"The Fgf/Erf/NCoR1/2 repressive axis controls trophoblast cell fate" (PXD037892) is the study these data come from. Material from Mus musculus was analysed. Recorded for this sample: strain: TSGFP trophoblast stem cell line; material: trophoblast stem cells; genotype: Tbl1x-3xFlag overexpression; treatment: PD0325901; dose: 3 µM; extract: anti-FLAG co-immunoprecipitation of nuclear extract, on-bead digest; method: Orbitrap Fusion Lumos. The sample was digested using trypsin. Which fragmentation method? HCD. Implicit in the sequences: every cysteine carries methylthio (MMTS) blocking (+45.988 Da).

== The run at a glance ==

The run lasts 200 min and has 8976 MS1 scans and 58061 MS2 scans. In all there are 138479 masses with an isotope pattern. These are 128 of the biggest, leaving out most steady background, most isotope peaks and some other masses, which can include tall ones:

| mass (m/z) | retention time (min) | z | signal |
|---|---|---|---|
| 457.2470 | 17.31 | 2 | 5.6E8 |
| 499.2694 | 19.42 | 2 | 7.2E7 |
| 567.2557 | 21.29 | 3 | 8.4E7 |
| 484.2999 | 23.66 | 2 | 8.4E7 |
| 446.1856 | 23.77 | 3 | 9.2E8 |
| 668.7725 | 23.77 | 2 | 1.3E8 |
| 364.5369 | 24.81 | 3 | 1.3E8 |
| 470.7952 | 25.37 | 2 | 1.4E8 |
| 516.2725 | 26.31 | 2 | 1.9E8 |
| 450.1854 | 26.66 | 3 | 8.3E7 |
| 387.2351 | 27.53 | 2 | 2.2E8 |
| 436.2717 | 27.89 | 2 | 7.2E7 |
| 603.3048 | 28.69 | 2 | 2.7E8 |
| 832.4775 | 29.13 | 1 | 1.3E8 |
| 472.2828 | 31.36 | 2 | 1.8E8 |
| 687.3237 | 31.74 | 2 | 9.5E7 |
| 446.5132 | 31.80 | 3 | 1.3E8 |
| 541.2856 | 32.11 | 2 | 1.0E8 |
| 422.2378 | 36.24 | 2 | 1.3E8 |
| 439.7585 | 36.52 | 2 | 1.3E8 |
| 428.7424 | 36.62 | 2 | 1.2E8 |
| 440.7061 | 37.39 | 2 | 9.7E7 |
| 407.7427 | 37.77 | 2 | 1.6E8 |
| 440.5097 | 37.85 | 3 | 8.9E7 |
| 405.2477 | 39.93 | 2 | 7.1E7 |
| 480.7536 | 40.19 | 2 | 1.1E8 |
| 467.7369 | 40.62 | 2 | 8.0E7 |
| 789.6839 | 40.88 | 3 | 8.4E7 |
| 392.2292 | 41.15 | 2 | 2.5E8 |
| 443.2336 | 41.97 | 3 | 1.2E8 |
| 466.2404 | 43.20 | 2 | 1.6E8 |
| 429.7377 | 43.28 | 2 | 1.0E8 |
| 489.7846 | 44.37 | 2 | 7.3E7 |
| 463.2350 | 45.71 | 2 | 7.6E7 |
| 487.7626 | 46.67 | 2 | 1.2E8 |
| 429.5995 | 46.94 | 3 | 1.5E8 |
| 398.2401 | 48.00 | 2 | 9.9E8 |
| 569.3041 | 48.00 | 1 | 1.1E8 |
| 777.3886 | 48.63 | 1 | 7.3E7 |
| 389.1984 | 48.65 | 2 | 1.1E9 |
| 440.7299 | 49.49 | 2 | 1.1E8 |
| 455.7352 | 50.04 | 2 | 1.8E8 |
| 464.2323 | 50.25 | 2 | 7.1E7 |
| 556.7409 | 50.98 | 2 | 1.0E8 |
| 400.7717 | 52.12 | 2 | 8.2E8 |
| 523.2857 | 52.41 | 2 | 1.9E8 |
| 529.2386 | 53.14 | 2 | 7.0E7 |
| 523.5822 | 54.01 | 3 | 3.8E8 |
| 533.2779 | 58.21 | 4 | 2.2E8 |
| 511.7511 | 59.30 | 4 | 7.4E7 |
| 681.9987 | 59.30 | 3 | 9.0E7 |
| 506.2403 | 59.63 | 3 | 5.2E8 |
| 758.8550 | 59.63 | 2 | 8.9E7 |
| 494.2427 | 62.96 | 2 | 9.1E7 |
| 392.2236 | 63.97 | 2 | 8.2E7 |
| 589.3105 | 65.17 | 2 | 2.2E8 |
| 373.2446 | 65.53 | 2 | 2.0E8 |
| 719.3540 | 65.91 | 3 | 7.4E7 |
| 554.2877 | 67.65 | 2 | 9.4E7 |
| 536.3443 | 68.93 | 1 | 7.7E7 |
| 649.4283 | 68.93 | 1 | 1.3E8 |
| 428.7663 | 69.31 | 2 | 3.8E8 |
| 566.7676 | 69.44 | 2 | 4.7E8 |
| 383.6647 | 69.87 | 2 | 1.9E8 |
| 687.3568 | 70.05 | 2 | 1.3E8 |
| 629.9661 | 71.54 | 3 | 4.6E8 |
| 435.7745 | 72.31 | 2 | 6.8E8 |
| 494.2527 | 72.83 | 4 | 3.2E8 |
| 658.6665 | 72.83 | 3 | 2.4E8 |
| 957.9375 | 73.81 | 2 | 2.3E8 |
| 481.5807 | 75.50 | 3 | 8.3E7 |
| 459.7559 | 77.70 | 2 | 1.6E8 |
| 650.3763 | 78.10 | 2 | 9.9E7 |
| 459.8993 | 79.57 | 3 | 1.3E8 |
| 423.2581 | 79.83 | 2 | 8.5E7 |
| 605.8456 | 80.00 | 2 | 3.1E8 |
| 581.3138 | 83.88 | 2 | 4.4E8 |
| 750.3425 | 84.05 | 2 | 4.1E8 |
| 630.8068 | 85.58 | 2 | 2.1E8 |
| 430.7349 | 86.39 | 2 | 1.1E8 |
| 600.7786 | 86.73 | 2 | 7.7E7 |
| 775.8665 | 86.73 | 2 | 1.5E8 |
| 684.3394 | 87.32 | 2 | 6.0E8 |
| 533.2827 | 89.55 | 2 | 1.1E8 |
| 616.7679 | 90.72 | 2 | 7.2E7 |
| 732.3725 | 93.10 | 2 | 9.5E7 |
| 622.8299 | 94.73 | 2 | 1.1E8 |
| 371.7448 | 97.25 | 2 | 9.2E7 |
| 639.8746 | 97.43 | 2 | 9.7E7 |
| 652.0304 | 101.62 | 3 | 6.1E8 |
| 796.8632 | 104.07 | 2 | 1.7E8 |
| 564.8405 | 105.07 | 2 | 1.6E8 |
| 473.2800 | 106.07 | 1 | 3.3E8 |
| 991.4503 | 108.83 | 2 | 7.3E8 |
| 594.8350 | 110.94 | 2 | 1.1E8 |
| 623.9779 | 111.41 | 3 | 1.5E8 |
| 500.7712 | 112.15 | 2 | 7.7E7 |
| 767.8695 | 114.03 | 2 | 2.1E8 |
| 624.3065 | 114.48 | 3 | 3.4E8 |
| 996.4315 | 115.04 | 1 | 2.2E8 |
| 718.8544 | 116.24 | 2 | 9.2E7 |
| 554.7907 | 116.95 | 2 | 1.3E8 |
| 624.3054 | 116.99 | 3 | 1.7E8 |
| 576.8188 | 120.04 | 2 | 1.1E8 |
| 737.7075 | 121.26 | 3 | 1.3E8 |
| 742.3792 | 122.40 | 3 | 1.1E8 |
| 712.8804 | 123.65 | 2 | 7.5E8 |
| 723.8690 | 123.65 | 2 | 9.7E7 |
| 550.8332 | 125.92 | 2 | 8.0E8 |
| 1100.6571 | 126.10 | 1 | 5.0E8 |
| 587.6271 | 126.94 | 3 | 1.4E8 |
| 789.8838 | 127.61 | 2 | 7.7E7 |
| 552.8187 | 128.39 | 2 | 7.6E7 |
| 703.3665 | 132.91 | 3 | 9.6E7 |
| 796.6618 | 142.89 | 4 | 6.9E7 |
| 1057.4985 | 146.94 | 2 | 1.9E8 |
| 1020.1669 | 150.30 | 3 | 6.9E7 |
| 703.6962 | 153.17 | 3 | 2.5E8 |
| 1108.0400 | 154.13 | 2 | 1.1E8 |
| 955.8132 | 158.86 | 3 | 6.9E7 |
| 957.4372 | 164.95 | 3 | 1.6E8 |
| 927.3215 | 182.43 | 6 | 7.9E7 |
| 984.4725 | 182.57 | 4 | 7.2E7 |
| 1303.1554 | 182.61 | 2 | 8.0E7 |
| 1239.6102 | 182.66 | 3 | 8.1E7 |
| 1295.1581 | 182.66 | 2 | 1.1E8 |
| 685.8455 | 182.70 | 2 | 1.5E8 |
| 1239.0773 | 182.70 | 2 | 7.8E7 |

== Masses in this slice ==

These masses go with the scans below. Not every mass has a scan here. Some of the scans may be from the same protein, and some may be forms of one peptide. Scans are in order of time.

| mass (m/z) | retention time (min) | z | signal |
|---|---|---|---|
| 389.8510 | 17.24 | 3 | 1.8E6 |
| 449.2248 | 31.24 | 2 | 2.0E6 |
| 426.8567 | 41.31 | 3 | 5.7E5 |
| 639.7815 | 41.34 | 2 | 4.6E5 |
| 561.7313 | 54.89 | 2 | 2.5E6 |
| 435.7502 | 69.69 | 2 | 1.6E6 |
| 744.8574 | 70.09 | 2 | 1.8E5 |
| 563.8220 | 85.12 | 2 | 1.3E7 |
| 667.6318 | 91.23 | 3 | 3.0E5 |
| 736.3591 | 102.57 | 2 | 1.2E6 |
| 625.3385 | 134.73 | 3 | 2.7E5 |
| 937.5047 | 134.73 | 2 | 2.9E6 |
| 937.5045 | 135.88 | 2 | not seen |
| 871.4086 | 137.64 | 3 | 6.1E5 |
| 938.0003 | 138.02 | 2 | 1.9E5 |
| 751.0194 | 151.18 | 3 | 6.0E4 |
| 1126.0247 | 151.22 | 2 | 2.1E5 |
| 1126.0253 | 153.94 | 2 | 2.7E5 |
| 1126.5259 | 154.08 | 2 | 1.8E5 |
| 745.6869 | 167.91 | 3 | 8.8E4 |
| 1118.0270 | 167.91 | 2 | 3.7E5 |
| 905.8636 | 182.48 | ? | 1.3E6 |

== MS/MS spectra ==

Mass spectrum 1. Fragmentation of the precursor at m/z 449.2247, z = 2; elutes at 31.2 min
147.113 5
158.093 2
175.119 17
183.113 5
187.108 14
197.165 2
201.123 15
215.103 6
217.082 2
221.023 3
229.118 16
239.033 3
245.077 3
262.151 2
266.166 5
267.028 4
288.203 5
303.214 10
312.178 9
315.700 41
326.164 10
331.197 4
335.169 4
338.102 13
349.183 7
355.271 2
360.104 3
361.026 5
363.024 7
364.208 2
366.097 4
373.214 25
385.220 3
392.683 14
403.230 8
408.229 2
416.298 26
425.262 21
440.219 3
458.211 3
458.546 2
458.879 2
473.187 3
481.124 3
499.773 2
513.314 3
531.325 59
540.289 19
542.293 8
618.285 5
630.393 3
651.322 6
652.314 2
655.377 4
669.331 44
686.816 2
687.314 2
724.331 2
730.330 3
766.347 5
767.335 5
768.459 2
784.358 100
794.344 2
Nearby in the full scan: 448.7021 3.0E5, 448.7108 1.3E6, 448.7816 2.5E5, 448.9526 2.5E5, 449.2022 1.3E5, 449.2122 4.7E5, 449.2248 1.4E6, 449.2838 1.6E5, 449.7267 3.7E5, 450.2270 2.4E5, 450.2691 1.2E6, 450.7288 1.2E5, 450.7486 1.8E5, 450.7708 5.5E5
Fragment assignments: {"175.119": "y1+", "312.178": "y2+", "425.262": "y3+", "540.289": "y4+", "669.331": "y5+", "335.169": "y5++", "784.358": "y6+", "392.683": "y6++", "229.118": "b2+", "473.187": "b4+", "158.093": "y1-NH3+", "651.322": "y5-H2O+", "326.164": "y5-H2O++", "766.347": "y6-H2O+", "767.335": "y6-NH3+", "201.123": "a2+", "440.219": "p-H2O++", "217.082": "int DE-CO", "245.077": "int DE", "360.104": "int DED"}
Proposed sequence: IDEDLHR
Match confidence: 0.95
Source protein: MORC family CW-type zinc finger protein 4 (Morc4, Q8BMD7) (or a close relative)

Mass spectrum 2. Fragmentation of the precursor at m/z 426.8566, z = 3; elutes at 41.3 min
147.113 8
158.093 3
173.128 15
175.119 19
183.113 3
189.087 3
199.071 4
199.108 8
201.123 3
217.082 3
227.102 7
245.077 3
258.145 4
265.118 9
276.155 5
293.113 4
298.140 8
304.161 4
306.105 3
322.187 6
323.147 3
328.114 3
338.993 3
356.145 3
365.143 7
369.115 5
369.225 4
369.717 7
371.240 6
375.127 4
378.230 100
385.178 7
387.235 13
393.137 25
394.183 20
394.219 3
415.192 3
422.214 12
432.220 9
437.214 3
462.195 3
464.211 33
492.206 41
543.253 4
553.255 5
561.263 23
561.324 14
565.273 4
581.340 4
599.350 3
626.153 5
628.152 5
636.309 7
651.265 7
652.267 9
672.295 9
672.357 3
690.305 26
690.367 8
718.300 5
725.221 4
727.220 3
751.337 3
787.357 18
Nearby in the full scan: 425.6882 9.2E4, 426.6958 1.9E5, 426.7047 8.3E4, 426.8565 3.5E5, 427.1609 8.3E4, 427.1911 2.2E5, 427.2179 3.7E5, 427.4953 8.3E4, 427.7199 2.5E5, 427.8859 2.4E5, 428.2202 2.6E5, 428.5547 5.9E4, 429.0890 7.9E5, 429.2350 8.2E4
Fragment assignments: {"175.119": "y1+", "304.161": "y2+", "432.220": "y3+", "561.263": "y4+", "690.305": "y5+", "787.357": "y6+", "394.183": "y6++", "306.105": "b2+", "393.137": "b3+", "492.206": "b4+", "718.300": "b6+", "158.093": "y1-NH3+", "415.192": "y3-NH3+", "543.253": "y4-H2O+", "672.295": "y5-H2O+", "385.178": "y6-H2O++", "375.127": "b3-H2O+", "365.143": "a3+", "464.211": "a4+", "356.145": "int PEE"}
Proposed sequence: RCSVPEEQER
Match confidence: 0.99
Source protein: MORC family CW-type zinc finger protein 4 (Morc4, Q8BMD7)

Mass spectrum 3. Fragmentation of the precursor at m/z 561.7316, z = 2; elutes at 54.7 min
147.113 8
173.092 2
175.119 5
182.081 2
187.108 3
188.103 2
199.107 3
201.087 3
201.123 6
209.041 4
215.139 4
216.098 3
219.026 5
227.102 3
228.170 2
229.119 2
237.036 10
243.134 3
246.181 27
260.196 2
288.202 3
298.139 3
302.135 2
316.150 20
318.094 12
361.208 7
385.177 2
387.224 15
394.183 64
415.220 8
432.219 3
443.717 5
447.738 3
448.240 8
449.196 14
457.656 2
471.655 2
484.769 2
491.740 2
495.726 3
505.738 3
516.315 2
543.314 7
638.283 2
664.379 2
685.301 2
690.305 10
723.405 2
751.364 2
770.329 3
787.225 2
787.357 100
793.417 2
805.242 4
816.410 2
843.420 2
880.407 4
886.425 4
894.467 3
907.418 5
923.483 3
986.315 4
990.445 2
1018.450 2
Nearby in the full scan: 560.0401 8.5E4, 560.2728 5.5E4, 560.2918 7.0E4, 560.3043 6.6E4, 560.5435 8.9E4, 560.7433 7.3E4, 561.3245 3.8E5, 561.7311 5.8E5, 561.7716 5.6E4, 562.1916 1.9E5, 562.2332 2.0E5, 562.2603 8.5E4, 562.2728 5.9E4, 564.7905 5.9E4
Relative to scan 2, the neutral mass is about 156.10 Da lighter. The peaks in common include scan 2's y1+, y3+, y5+, y6+ and y6++. Shifted by that mass: scan 2's b3+ to 237.036 (b2+ here).
Fragment assignments: {"175.119": "y1+", "432.219": "y3+", "690.305": "y5+", "787.357": "y6+", "394.183": "y6++", "886.425": "y7+", "443.717": "y7++", "237.036": "b2+", "770.329": "y6-NH3+", "385.177": "y6-H2O++", "219.026": "b2-H2O+", "318.094": "b3-H2O+", "209.041": "a2+", "187.108": "int SV", "199.107": "int PE-CO", "227.102": "int PE"}
Proposed sequence: CSVPEEQER
Match confidence: 0.99
Source protein: MORC family CW-type zinc finger protein 4 (Morc4, Q8BMD7)

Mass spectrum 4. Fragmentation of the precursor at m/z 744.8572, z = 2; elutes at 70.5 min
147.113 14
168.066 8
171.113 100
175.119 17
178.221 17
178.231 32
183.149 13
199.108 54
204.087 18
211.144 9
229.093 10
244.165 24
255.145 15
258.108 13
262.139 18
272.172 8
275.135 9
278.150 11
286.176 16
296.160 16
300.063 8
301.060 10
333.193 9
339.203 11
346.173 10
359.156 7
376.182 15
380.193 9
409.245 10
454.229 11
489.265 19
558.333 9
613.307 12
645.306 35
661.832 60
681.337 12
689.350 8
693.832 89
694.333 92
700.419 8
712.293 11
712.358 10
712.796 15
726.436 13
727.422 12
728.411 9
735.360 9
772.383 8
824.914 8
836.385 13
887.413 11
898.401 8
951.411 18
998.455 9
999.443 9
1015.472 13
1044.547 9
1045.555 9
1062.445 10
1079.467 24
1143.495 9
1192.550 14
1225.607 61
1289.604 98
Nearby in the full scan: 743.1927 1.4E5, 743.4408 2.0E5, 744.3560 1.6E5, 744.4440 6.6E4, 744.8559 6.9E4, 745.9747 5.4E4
Fragment assignments: {"147.113": "y1+", "262.139": "y2+", "376.182": "y3+", "489.265": "y4+", "689.350": "y6+", "836.385": "y7+", "951.411": "y8+", "1079.467": "y9+", "1192.550": "y10+", "1289.604": "y11+", "645.306": "y11++", "693.832": "y12++", "199.108": "b2+", "296.160": "b3+", "409.245": "b4+", "999.443": "b9+", "359.156": "y3-NH3+", "772.383": "y7-CH4SO+", "887.413": "y8-CH4SO+", "1015.472": "y9-CH4SO+", "1062.445": "y9-NH3+", "1225.607": "y11-CH4SO+", "613.307": "y11-CH4SO++", "661.832": "y12-CH4SO++", "278.150": "b3-H2O+", "171.113": "a2+", "712.358": "p-CH4SO++", "183.149": "int PL-CO", "211.144": "int PL", "339.203": "int PLQ", "454.229": "int PLQD", "694.333": "y12++ iso1"}
Proposed sequence: TPPLQDM[+15.9949]AELNDK via the M+1 peak
Match confidence: 0.99
Source protein: MORC family CW-type zinc finger protein 4 (Morc4, Q8BMD7)

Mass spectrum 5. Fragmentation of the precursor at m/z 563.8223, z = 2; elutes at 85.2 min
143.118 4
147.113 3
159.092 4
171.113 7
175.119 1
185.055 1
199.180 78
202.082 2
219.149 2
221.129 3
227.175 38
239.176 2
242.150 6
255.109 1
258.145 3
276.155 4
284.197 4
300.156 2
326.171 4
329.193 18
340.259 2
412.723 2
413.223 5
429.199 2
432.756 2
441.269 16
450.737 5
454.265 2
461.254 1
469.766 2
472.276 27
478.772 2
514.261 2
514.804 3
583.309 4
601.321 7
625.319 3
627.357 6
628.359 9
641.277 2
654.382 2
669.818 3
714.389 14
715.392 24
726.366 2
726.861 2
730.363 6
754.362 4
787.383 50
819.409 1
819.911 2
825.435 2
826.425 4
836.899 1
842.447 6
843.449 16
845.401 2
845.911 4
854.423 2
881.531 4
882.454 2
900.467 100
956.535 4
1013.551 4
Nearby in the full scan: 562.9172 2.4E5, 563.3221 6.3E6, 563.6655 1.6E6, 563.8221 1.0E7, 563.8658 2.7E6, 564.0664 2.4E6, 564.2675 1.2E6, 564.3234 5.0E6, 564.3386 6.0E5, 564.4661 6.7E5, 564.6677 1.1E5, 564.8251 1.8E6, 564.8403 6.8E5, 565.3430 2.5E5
Fragment assignments: {"147.113": "y1+", "276.155": "y2+", "472.276": "y4+", "601.321": "y5+", "730.363": "y6+", "787.383": "y7+", "900.467": "y8+", "450.737": "y8++", "1013.551": "y9+", "227.175": "b2+", "340.259": "b3+", "258.145": "y2-H2O+", "454.265": "y4-H2O+", "583.309": "y5-H2O+", "882.454": "y8-H2O+", "199.180": "a2+", "143.118": "int LG-CO", "171.113": "int LG", "284.197": "int ILG", "300.156": "int LGE", "326.171": "int EPV", "429.199": "int LGEE"}
Proposed sequence: LILGEEPVEK
Match confidence: 0.99
Source protein: MORC family CW-type zinc finger protein 4 (Morc4, Q8BMD7)

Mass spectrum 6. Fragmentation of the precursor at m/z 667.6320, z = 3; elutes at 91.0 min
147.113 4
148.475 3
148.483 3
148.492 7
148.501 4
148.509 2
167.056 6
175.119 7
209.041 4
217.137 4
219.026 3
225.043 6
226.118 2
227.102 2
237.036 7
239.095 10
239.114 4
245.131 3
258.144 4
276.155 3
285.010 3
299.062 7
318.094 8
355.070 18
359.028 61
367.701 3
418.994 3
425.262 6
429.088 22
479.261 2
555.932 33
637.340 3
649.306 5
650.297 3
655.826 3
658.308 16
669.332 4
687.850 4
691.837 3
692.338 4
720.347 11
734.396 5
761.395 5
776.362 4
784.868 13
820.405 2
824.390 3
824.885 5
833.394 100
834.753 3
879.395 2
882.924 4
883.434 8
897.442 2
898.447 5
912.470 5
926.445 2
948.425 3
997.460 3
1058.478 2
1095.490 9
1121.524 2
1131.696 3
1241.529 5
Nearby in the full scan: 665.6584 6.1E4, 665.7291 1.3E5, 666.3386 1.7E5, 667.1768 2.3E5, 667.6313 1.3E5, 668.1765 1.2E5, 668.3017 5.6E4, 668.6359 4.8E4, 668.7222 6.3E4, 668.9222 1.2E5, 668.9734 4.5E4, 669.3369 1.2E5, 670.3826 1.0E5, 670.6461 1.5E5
Relative to scan 3, the neutral mass is about 878.43 Da heavier. Recurring here: that scan's b2+ and y1+. Shifted by that mass, divided by the ion's charge: scan 3's y6++ to 833.394 (y13++ here), y7++ to 882.924 (y14++ here).
Fragment assignments: {"175.119": "y1+", "425.262": "y3+", "669.332": "y5+", "897.442": "y7+", "655.826": "y10++", "720.347": "y11++", "784.868": "y12++", "833.394": "y13++", "555.932": "y13+++", "882.924": "y14++", "926.445": "y15++", "237.036": "b2+", "776.362": "y12-NH3++", "824.390": "y13-H2O++", "824.885": "y13-NH3++", "219.026": "b2-H2O+", "318.094": "b3-H2O+", "209.041": "a2+"}
Proposed sequence: CSVPEEQERIDEDLHR
Match confidence: 0.99
Source protein: MORC family CW-type zinc finger protein 4 (Morc4, Q8BMD7)

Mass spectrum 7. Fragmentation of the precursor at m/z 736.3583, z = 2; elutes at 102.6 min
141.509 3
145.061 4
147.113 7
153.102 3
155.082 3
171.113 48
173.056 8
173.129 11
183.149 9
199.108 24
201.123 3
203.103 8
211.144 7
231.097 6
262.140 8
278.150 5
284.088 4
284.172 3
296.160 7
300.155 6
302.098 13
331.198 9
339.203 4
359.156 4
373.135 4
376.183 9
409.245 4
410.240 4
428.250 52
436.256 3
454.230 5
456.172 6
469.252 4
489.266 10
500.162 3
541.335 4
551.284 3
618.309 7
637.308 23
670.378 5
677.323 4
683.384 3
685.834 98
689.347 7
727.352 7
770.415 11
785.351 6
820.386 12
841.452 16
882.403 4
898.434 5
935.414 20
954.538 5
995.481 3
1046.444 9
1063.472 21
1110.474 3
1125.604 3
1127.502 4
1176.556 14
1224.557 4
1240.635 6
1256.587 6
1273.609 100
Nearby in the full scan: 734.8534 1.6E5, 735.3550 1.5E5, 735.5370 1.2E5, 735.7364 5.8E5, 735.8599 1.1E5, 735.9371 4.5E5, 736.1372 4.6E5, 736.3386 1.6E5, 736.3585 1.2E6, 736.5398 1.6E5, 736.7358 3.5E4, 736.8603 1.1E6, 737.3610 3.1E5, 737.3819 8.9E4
Fragment assignments: {"147.113": "y1+", "262.140": "y2+", "376.183": "y3+", "489.266": "y4+", "618.309": "y5+", "689.347": "y6+", "820.386": "y7+", "935.414": "y8+", "1063.472": "y9+", "1176.556": "y10+", "1273.609": "y11+", "637.308": "y11++", "685.834": "y12++", "199.108": "b2+", "296.160": "b3+", "409.245": "b4+", "359.156": "y3-NH3+", "1046.444": "y9-NH3+", "1256.587": "y11-NH3+", "677.323": "y12-NH3++", "278.150": "b3-H2O+", "171.113": "a2+", "727.352": "p-H2O++", "183.149": "int PL-CO", "211.144": "int PL", "339.203": "int PLQ", "436.256": "int PPLQ", "454.230": "int PLQD", "551.284": "int PPLQD"}
Proposed sequence: TPPLQDMAELNDK
Match confidence: 0.99
Source protein: MORC family CW-type zinc finger protein 4 (Morc4, Q8BMD7)

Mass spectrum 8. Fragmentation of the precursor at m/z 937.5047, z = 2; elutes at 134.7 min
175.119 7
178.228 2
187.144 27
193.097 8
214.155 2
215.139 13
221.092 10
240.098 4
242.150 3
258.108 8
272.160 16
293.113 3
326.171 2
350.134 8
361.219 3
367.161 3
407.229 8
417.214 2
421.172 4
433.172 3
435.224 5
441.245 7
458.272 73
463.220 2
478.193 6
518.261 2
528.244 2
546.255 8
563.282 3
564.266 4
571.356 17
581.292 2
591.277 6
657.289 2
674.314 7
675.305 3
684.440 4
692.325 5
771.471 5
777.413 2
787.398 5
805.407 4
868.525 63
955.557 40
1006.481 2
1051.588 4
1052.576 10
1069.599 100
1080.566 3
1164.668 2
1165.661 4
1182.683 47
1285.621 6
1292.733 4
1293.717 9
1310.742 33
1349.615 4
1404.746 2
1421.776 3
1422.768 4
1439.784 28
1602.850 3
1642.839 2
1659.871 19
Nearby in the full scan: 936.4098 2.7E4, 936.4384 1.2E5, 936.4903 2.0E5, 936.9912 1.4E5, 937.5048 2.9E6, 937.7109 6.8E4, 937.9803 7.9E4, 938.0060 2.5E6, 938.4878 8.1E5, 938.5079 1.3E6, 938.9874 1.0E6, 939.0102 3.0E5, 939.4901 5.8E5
Fragment assignments: {"175.119": "y1+", "361.219": "y3+", "458.272": "y4+", "571.356": "y5+", "684.440": "y6+", "771.471": "y7+", "868.525": "y8+", "955.557": "y9+", "1069.599": "y10+", "1182.683": "y11+", "1310.742": "y12+", "1439.784": "y13+", "1602.850": "y14+", "1659.871": "y15+", "215.139": "b2+", "272.160": "b3+", "435.224": "b4+", "564.266": "b5+", "692.325": "b6+", "805.407": "b7+", "1006.481": "b9+", "441.245": "y4-NH3+", "1051.588": "y10-H2O+", "1052.576": "y10-NH3+", "1164.668": "y11-H2O+", "1165.661": "y11-NH3+", "1292.733": "y12-H2O+", "1293.717": "y12-NH3+", "1421.776": "y13-H2O+", "1422.768": "y13-NH3+", "1642.839": "y15-NH3+", "417.214": "b4-H2O+", "546.255": "b5-H2O+", "674.314": "b6-H2O+", "787.398": "b7-H2O+", "187.144": "a2+", "407.229": "a4+", "777.413": "a7+", "193.097": "int GY-CO", "214.155": "int QI-CO", "221.092": "int GY", "240.098": "int EQ-H2O", "242.150": "int QI", "258.108": "int EQ", "293.113": "int YE", "350.134": "int GYE", "421.172": "int YEQ", "463.220": "int IGYE", "478.193": "int GYEQ"}
Proposed sequence: TIGYEQINSPSLLPSVR
Match confidence: 0.99
Source protein: MORC family CW-type zinc finger protein 4 (Morc4, Q8BMD7)

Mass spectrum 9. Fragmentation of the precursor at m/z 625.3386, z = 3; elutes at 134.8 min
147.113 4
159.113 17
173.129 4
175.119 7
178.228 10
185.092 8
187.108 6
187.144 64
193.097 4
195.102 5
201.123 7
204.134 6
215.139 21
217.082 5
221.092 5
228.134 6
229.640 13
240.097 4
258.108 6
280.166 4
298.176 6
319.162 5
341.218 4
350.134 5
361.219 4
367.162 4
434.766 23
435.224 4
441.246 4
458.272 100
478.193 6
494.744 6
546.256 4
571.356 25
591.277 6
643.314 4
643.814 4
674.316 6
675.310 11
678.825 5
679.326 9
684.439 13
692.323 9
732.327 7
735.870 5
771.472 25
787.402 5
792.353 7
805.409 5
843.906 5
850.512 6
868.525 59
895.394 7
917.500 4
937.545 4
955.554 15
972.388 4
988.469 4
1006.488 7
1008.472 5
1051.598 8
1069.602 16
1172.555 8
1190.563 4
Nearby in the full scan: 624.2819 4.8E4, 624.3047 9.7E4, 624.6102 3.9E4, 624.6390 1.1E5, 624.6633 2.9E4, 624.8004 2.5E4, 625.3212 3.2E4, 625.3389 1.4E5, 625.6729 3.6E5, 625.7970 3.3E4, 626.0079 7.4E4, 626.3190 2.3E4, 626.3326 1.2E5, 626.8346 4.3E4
The same neutral mass as scan 8, at another charge and at about the same time. Shared peaks include scan 8's y3+, y4+, y5+, y6+, y7+, y8+, y9+ and y10+.
Fragment assignments: {"175.119": "y1+", "361.219": "y3+", "458.272": "y4+", "229.640": "y4++", "571.356": "y5+", "684.439": "y6+", "771.472": "y7+", "868.525": "y8+", "434.766": "y8++", "955.554": "y9+", "1069.602": "y10+", "215.139": "b2+", "435.224": "b4+", "692.323": "b6+", "805.409": "b7+", "1006.488": "b9+", "1190.563": "b11+", "441.246": "y4-NH3+", "850.512": "y8-H2O+", "937.545": "y9-H2O+", "1051.598": "y10-H2O+", "546.256": "b5-H2O+", "674.316": "b6-H2O+", "787.402": "b7-H2O+", "988.469": "b9-H2O+", "1172.555": "b11-H2O+", "187.144": "a2+", "159.113": "int SV-CO", "173.129": "int SL-CO", "185.092": "int SP", "187.108": "int SV", "193.097": "int GY-CO", "201.123": "int SL", "221.092": "int GY", "228.134": "int IN", "240.097": "int EQ-H2O", "258.108": "int EQ", "280.166": "int PSL-H2O", "298.176": "int PSL", "350.134": "int GYE", "478.193": "int GYEQ"}
Proposed sequence: TIGYEQINSPSLLPSVR
Match confidence: 0.99
Source protein: MORC family CW-type zinc finger protein 4 (Morc4, Q8BMD7)

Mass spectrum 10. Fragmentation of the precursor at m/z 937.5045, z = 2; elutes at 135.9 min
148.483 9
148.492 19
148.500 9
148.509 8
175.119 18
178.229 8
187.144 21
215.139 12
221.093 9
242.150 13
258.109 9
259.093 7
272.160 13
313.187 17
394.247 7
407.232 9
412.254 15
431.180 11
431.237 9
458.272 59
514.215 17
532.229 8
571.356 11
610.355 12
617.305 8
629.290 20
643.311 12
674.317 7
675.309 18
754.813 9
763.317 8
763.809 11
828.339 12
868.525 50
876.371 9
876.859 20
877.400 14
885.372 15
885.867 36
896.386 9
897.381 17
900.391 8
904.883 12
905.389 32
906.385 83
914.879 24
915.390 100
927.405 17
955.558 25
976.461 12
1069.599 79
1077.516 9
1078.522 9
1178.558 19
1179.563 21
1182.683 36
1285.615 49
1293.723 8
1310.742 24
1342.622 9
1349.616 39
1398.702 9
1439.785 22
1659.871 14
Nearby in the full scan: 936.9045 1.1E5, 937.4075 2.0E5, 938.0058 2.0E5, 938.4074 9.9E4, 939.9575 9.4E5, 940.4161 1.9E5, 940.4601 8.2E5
Same precursor as scan 8. Shared peaks include that scan's y5+, y8+, y9+, y10+, y11+, y12+, y13+ and y15+.
Fragment assignments: {"175.119": "y1+", "458.272": "y4+", "571.356": "y5+", "868.525": "y8+", "955.558": "y9+", "1069.599": "y10+", "1182.683": "y11+", "1310.742": "y12+", "1439.785": "y13+", "1659.871": "y15+", "215.139": "b2+", "272.160": "b3+", "1293.723": "y12-NH3+", "674.317": "b6-H2O+", "187.144": "a2+"}
Proposed sequence: TIGYEQINSPSLLPSVR
Match confidence: 0.99
Source protein: MORC family CW-type zinc finger protein 4 (Morc4, Q8BMD7)

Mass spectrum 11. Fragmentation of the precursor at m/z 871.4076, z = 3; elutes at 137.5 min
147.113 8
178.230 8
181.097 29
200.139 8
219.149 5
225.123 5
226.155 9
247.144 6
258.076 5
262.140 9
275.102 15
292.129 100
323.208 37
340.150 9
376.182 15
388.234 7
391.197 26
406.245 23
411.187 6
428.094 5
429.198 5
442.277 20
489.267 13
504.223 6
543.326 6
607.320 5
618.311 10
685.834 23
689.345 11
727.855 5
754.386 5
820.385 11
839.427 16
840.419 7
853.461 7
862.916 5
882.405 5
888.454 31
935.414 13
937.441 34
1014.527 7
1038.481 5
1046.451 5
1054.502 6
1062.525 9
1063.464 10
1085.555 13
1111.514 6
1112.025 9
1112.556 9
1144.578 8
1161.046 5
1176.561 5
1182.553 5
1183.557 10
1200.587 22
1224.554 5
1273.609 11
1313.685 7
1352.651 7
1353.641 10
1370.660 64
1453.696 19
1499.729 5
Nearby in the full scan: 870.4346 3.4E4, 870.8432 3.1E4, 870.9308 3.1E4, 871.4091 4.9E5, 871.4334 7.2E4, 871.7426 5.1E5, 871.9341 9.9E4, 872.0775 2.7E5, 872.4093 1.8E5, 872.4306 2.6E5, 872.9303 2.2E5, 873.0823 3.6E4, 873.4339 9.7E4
Against scan 7, this peptide measures about 1140.50 Da heavier. The peaks in common include that scan's y5+, y6+, y7+, y8+, y9+, y10+, y11+ and y12++.
Fragment assignments: {"147.113": "y1+", "262.140": "y2+", "376.182": "y3+", "489.267": "y4+", "618.311": "y5+", "689.345": "y6+", "820.385": "y7+", "935.414": "y8+", "1063.464": "y9+", "1176.561": "y10+", "1273.609": "y11+", "1370.660": "y12+", "685.834": "y12++", "937.441": "y16++", "1111.514": "y19++", "1161.046": "y20++", "292.129": "b2+", "391.197": "b3+", "1046.451": "y9-NH3+", "1352.651": "y12-H2O+", "1353.641": "y12-NH3+", "1453.696": "y13-H3PO4+", "888.454": "y16-H3PO4++", "1062.525": "y19-H3PO4++", "275.102": "b2-NH3+", "1144.578": "b10-H3PO4+", "1224.554": "b10-H2O+", "219.149": "int VF-CO", "226.155": "int PK", "247.144": "int VF", "323.208": "int PPK", "504.223": "int PPKT[+79.9663]", "1112.025": "y19++ iso1"}
Proposed sequence: YQVFSNPPKT[+79.9663]PPLQDMAELNDK
Match confidence: 0.75
Source protein: MORC family CW-type zinc finger protein 4 (Morc4, Q8BMD7), if the peptide is right

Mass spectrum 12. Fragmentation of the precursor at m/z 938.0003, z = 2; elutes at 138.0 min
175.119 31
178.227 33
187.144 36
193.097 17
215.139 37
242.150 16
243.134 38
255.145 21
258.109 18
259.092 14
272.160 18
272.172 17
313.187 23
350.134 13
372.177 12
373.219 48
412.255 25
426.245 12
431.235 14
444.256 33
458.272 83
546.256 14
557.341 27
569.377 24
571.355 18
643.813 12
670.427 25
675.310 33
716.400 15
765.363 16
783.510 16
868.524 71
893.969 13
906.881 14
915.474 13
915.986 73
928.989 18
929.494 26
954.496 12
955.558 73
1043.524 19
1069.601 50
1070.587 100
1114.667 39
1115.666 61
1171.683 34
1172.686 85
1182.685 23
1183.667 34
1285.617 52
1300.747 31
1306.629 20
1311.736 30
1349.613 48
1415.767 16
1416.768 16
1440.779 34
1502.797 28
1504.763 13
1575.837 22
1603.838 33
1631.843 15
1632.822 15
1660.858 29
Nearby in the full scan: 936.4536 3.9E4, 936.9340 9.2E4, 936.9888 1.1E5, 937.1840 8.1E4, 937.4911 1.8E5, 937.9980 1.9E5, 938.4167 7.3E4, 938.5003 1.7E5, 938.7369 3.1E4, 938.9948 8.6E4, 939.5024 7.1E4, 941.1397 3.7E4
Relative to scan 8, the neutral mass is about 0.99 Da heavier. Shared peaks include scan 8's b2+, b3+, y1+, y4+, y5+, y8+ and y9+. Shifted by that mass: that scan's y10+ to 1070.587, y11+ to 1183.667, y12+ to 1311.736, y13+ to 1440.779, y14+ to 1603.838.
Fragment assignments: {"175.119": "y1+", "458.272": "y4+", "571.355": "y5+", "868.524": "y8+", "955.558": "y9+", "1070.587": "y10+", "1183.667": "y11+", "1311.736": "y12+", "1440.779": "y13+", "1603.838": "y14+", "1660.858": "y15+", "215.139": "b2+", "272.160": "b3+", "546.256": "b5-H2O+", "187.144": "a2+", "928.989": "p-H2O++", "929.494": "p-NH3++", "350.134": "int GYE"}
Proposed sequence: TIGYEQIN[+0.9840]SPSLLPSVR
Match confidence: 0.60
Competing matches: TIGYEQ[+0.9840]INSPSLLPSVR 0.35
Source protein: MORC family CW-type zinc finger protein 4 (Morc4, Q8BMD7)

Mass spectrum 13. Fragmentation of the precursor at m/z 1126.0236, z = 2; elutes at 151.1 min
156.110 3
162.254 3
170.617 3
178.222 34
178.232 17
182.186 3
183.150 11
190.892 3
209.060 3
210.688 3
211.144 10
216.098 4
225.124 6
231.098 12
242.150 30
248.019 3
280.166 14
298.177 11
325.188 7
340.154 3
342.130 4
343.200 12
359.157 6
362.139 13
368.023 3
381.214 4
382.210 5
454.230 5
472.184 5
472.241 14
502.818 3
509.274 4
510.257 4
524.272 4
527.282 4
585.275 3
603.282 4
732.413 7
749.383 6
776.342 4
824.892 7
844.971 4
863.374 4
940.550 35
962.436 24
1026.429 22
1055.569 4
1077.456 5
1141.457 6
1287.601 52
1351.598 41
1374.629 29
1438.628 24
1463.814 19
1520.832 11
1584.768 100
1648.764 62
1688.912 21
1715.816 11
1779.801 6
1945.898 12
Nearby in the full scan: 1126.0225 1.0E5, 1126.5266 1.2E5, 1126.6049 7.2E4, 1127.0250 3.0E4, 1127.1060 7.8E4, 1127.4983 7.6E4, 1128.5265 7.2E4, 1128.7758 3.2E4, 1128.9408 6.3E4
Fragment assignments: {"776.342": "y6+", "863.374": "y7+", "1026.429": "y8+", "1141.457": "y9+", "1351.598": "y11+", "1438.628": "y12+", "1648.764": "y14+", "824.892": "y14++", "1779.801": "y15+", "242.150": "b2+", "343.200": "b3+", "472.241": "b4+", "603.282": "b5+", "962.436": "y8-CH4SO+", "1077.456": "y9-CH4SO+", "1287.601": "y11-CH4SO+", "1374.629": "y12-CH4SO+", "1584.768": "y14-CH4SO+", "1715.816": "y15-CH4SO+", "1945.898": "y17-CH4SO+", "225.124": "b2-NH3+", "325.188": "b3-H2O+", "454.230": "b4-H2O+", "585.275": "b5-H2O+", "280.166": "int PLS-H2O", "298.177": "int PLS", "359.157": "int QTE", "362.139": "int TEM"}
Proposed sequence: IQTEMPLSPIDYSM[+15.9949]SGFYR
Match confidence: 0.99
Source protein: MORC family CW-type zinc finger protein 4 (Morc4, Q8BMD7)

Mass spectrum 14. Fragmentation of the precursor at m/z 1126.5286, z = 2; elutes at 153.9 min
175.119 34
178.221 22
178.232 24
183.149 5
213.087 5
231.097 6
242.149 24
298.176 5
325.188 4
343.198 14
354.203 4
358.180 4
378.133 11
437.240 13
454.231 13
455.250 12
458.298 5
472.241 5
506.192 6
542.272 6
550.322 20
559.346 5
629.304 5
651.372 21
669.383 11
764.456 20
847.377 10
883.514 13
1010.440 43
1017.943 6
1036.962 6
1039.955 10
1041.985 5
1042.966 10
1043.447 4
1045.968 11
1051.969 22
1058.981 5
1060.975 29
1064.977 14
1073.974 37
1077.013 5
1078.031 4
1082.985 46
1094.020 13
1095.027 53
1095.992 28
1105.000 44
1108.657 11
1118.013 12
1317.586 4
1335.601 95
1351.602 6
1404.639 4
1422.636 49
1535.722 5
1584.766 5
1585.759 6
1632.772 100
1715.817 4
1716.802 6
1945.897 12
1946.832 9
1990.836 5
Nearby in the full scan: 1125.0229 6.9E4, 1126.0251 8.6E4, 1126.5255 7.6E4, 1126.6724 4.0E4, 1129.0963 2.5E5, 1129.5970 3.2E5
Fragment assignments: {"175.119": "y1+", "542.272": "y4+", "629.304": "y5+", "847.377": "y7+", "1010.440": "y8+", "1335.601": "y11+", "1422.636": "y12+", "1535.722": "y13+", "1632.772": "y14+", "242.149": "b2+", "343.198": "b3+", "472.241": "b4+", "1317.586": "y11-H2O+", "1715.817": "y15-CH4SO+", "1945.897": "y17-CH4SO+", "1060.975": "y18-NH3++", "325.188": "b3-H2O+", "454.231": "b4-H2O+", "1094.020": "p-CH4SO++", "213.087": "int TE-H2O", "231.097": "int TE", "298.176": "int PLS", "358.180": "int M[+15.9949]PL", "378.133": "int TEM[+15.9949]", "506.192": "int QTEM[+15.9949]"}
Proposed sequence: IQTEM[+15.9949]PLSPIDYSMSGFYR via the M+1 peak
Match confidence: 0.99
Source protein: MORC family CW-type zinc finger protein 4 (Morc4, Q8BMD7)

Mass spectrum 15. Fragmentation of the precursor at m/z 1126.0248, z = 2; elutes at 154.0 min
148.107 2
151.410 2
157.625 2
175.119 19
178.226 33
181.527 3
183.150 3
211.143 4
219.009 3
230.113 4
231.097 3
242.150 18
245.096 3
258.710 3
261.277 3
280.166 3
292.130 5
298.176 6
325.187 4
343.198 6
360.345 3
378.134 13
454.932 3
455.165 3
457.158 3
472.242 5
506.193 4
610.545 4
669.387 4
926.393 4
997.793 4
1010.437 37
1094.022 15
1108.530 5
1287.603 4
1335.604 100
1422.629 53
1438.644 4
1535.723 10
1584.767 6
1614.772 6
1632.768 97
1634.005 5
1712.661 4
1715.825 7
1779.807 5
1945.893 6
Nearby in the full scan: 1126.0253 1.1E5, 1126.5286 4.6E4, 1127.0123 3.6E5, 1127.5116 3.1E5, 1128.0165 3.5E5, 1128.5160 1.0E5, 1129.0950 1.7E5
Same precursor as scan 13, but 3 min later. A modification may sit on another residue here, which would move the fragments between the two sites. The peaks in common include scan 13's b2+, b3+, b4+ and y15+.
Fragment assignments: {"175.119": "y1+", "1010.437": "y8+", "1335.604": "y11+", "1422.629": "y12+", "1535.723": "y13+", "1632.768": "y14+", "1779.807": "y15+", "242.150": "b2+", "343.198": "b3+", "472.242": "b4+", "1614.772": "y14-H2O+", "1945.893": "y17-CH4SO+", "325.187": "b3-H2O+", "1094.022": "p-CH4SO++", "183.150": "int PL-CO", "211.143": "int PL", "230.113": "int QT", "231.097": "int TE", "245.096": "int M[+15.9949]P", "280.166": "int PLS-H2O", "292.130": "int SGF", "298.176": "int PLS", "378.134": "int TEM[+15.9949]", "506.193": "int QTEM[+15.9949]"}
Proposed sequence: IQTEM[+15.9949]PLSPIDYSMSGFYR
Match confidence: 0.99
Source protein: MORC family CW-type zinc finger protein 4 (Morc4, Q8BMD7)

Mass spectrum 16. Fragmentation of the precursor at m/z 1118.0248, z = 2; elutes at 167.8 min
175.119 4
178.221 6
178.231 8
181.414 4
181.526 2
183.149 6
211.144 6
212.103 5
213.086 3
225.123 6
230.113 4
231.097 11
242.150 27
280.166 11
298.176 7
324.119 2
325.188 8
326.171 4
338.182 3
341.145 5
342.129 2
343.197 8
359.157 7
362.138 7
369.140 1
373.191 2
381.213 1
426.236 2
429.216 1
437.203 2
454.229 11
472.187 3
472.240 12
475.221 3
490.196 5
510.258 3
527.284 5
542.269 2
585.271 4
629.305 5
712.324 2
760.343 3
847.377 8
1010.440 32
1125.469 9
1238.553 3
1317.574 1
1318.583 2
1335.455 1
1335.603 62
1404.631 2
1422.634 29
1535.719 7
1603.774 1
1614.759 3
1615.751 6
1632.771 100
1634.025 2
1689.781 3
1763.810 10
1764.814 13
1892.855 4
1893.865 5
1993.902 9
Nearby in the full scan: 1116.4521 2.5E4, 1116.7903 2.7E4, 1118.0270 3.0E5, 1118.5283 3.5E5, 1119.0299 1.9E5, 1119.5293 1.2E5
Against scan 13, this peptide measures about 16.00 Da lighter. Shared peaks include scan 13's b2+, b3+ and b4+. Moved by the same mass: that scan's y6+ to 760.343, y7+ to 847.377, y8+ to 1010.440, y9+ to 1125.469, y11+ to 1335.603.
Fragment assignments: {"175.119": "y1+", "338.182": "y2+", "542.269": "y4+", "629.305": "y5+", "760.343": "y6+", "847.377": "y7+", "1010.440": "y8+", "1125.469": "y9+", "1238.553": "y10+", "1335.603": "y11+", "1422.634": "y12+", "1535.719": "y13+", "1632.771": "y14+", "1763.810": "y15+", "1892.855": "y16+", "1993.902": "y17+", "242.150": "b2+", "343.197": "b3+", "472.240": "b4+", "1318.583": "y11-NH3+", "1404.631": "y12-H2O+", "1614.759": "y14-H2O+", "1615.751": "y14-NH3+", "225.123": "b2-NH3+", "325.188": "b3-H2O+", "326.171": "b3-NH3+", "454.229": "b4-H2O+", "585.271": "b5-H2O+", "183.149": "int PL-CO", "211.144": "int PL", "212.103": "int QT-H2O", "213.086": "int TE-H2O", "230.113": "int QT", "231.097": "int TE", "280.166": "int PLS-H2O", "298.176": "int PLS", "341.145": "int QTE-H2O", "359.157": "int QTE", "362.138": "int TEM", "429.216": "int MPLS", "490.196": "int QTEM", "1764.814": "y15+ iso1", "1893.865": "y16+ iso1"}
Proposed sequence: IQTEMPLSPIDYSMSGFYR
Match confidence: 0.99
Source protein: MORC family CW-type zinc finger protein 4 (Morc4, Q8BMD7)

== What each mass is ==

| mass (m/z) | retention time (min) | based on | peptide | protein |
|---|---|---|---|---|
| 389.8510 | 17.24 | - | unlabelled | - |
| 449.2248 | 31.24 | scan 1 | IDEDLHR | Morc4 (or a close relative) |
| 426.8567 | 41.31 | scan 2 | RCSVPEEQER | Morc4 |
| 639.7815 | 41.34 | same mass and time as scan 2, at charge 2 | RCSVPEEQER | Morc4 |
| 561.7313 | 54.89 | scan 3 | CSVPEEQER | Morc4 |
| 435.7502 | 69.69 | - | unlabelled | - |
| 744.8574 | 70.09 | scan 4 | TPPLQDM[+15.9949]AELNDK via the M+1 peak | Morc4 |
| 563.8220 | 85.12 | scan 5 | LILGEEPVEK | Morc4 |
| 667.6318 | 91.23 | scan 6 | CSVPEEQERIDEDLHR | Morc4 |
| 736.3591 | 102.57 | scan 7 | TPPLQDMAELNDK | Morc4 |
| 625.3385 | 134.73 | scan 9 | TIGYEQINSPSLLPSVR | Morc4 |
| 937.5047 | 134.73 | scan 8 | TIGYEQINSPSLLPSVR | Morc4 |
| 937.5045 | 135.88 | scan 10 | TIGYEQINSPSLLPSVR | Morc4 |
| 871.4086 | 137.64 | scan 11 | YQVFSNPPKT[+79.9663]PPLQDMAELNDK (uncertain) | Morc4, if the peptide is right |
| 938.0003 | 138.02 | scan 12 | TIGYEQIN[+0.9840]SPSLLPSVR (site uncertain) | Morc4 |
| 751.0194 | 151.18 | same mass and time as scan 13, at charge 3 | IQTEMPLSPIDYSM[+15.9949]SGFYR | Morc4 |
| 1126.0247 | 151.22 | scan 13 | IQTEMPLSPIDYSM[+15.9949]SGFYR | Morc4 |
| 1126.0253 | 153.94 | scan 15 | IQTEM[+15.9949]PLSPIDYSMSGFYR | Morc4 |
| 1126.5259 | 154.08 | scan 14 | IQTEM[+15.9949]PLSPIDYSMSGFYR via the M+1 peak | Morc4 |
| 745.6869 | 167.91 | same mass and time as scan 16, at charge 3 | IQTEMPLSPIDYSMSGFYR | Morc4 |
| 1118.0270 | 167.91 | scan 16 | IQTEMPLSPIDYSMSGFYR | Morc4 |
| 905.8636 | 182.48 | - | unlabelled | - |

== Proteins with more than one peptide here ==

- Scans 1, 2, 3, 4, 5, 6, 7, 8, 9, 10, 12, 13, 14, 15 and 16: 8 peptides of MORC family CW-type zinc finger protein 4 (Morc4, Q8BMD7). These scans cover residues 460-476, 507-536, 561-570 and 574-592 of its 928 residues. 1 of the peptides could also come from a close relative. Scan 11 may belong here too.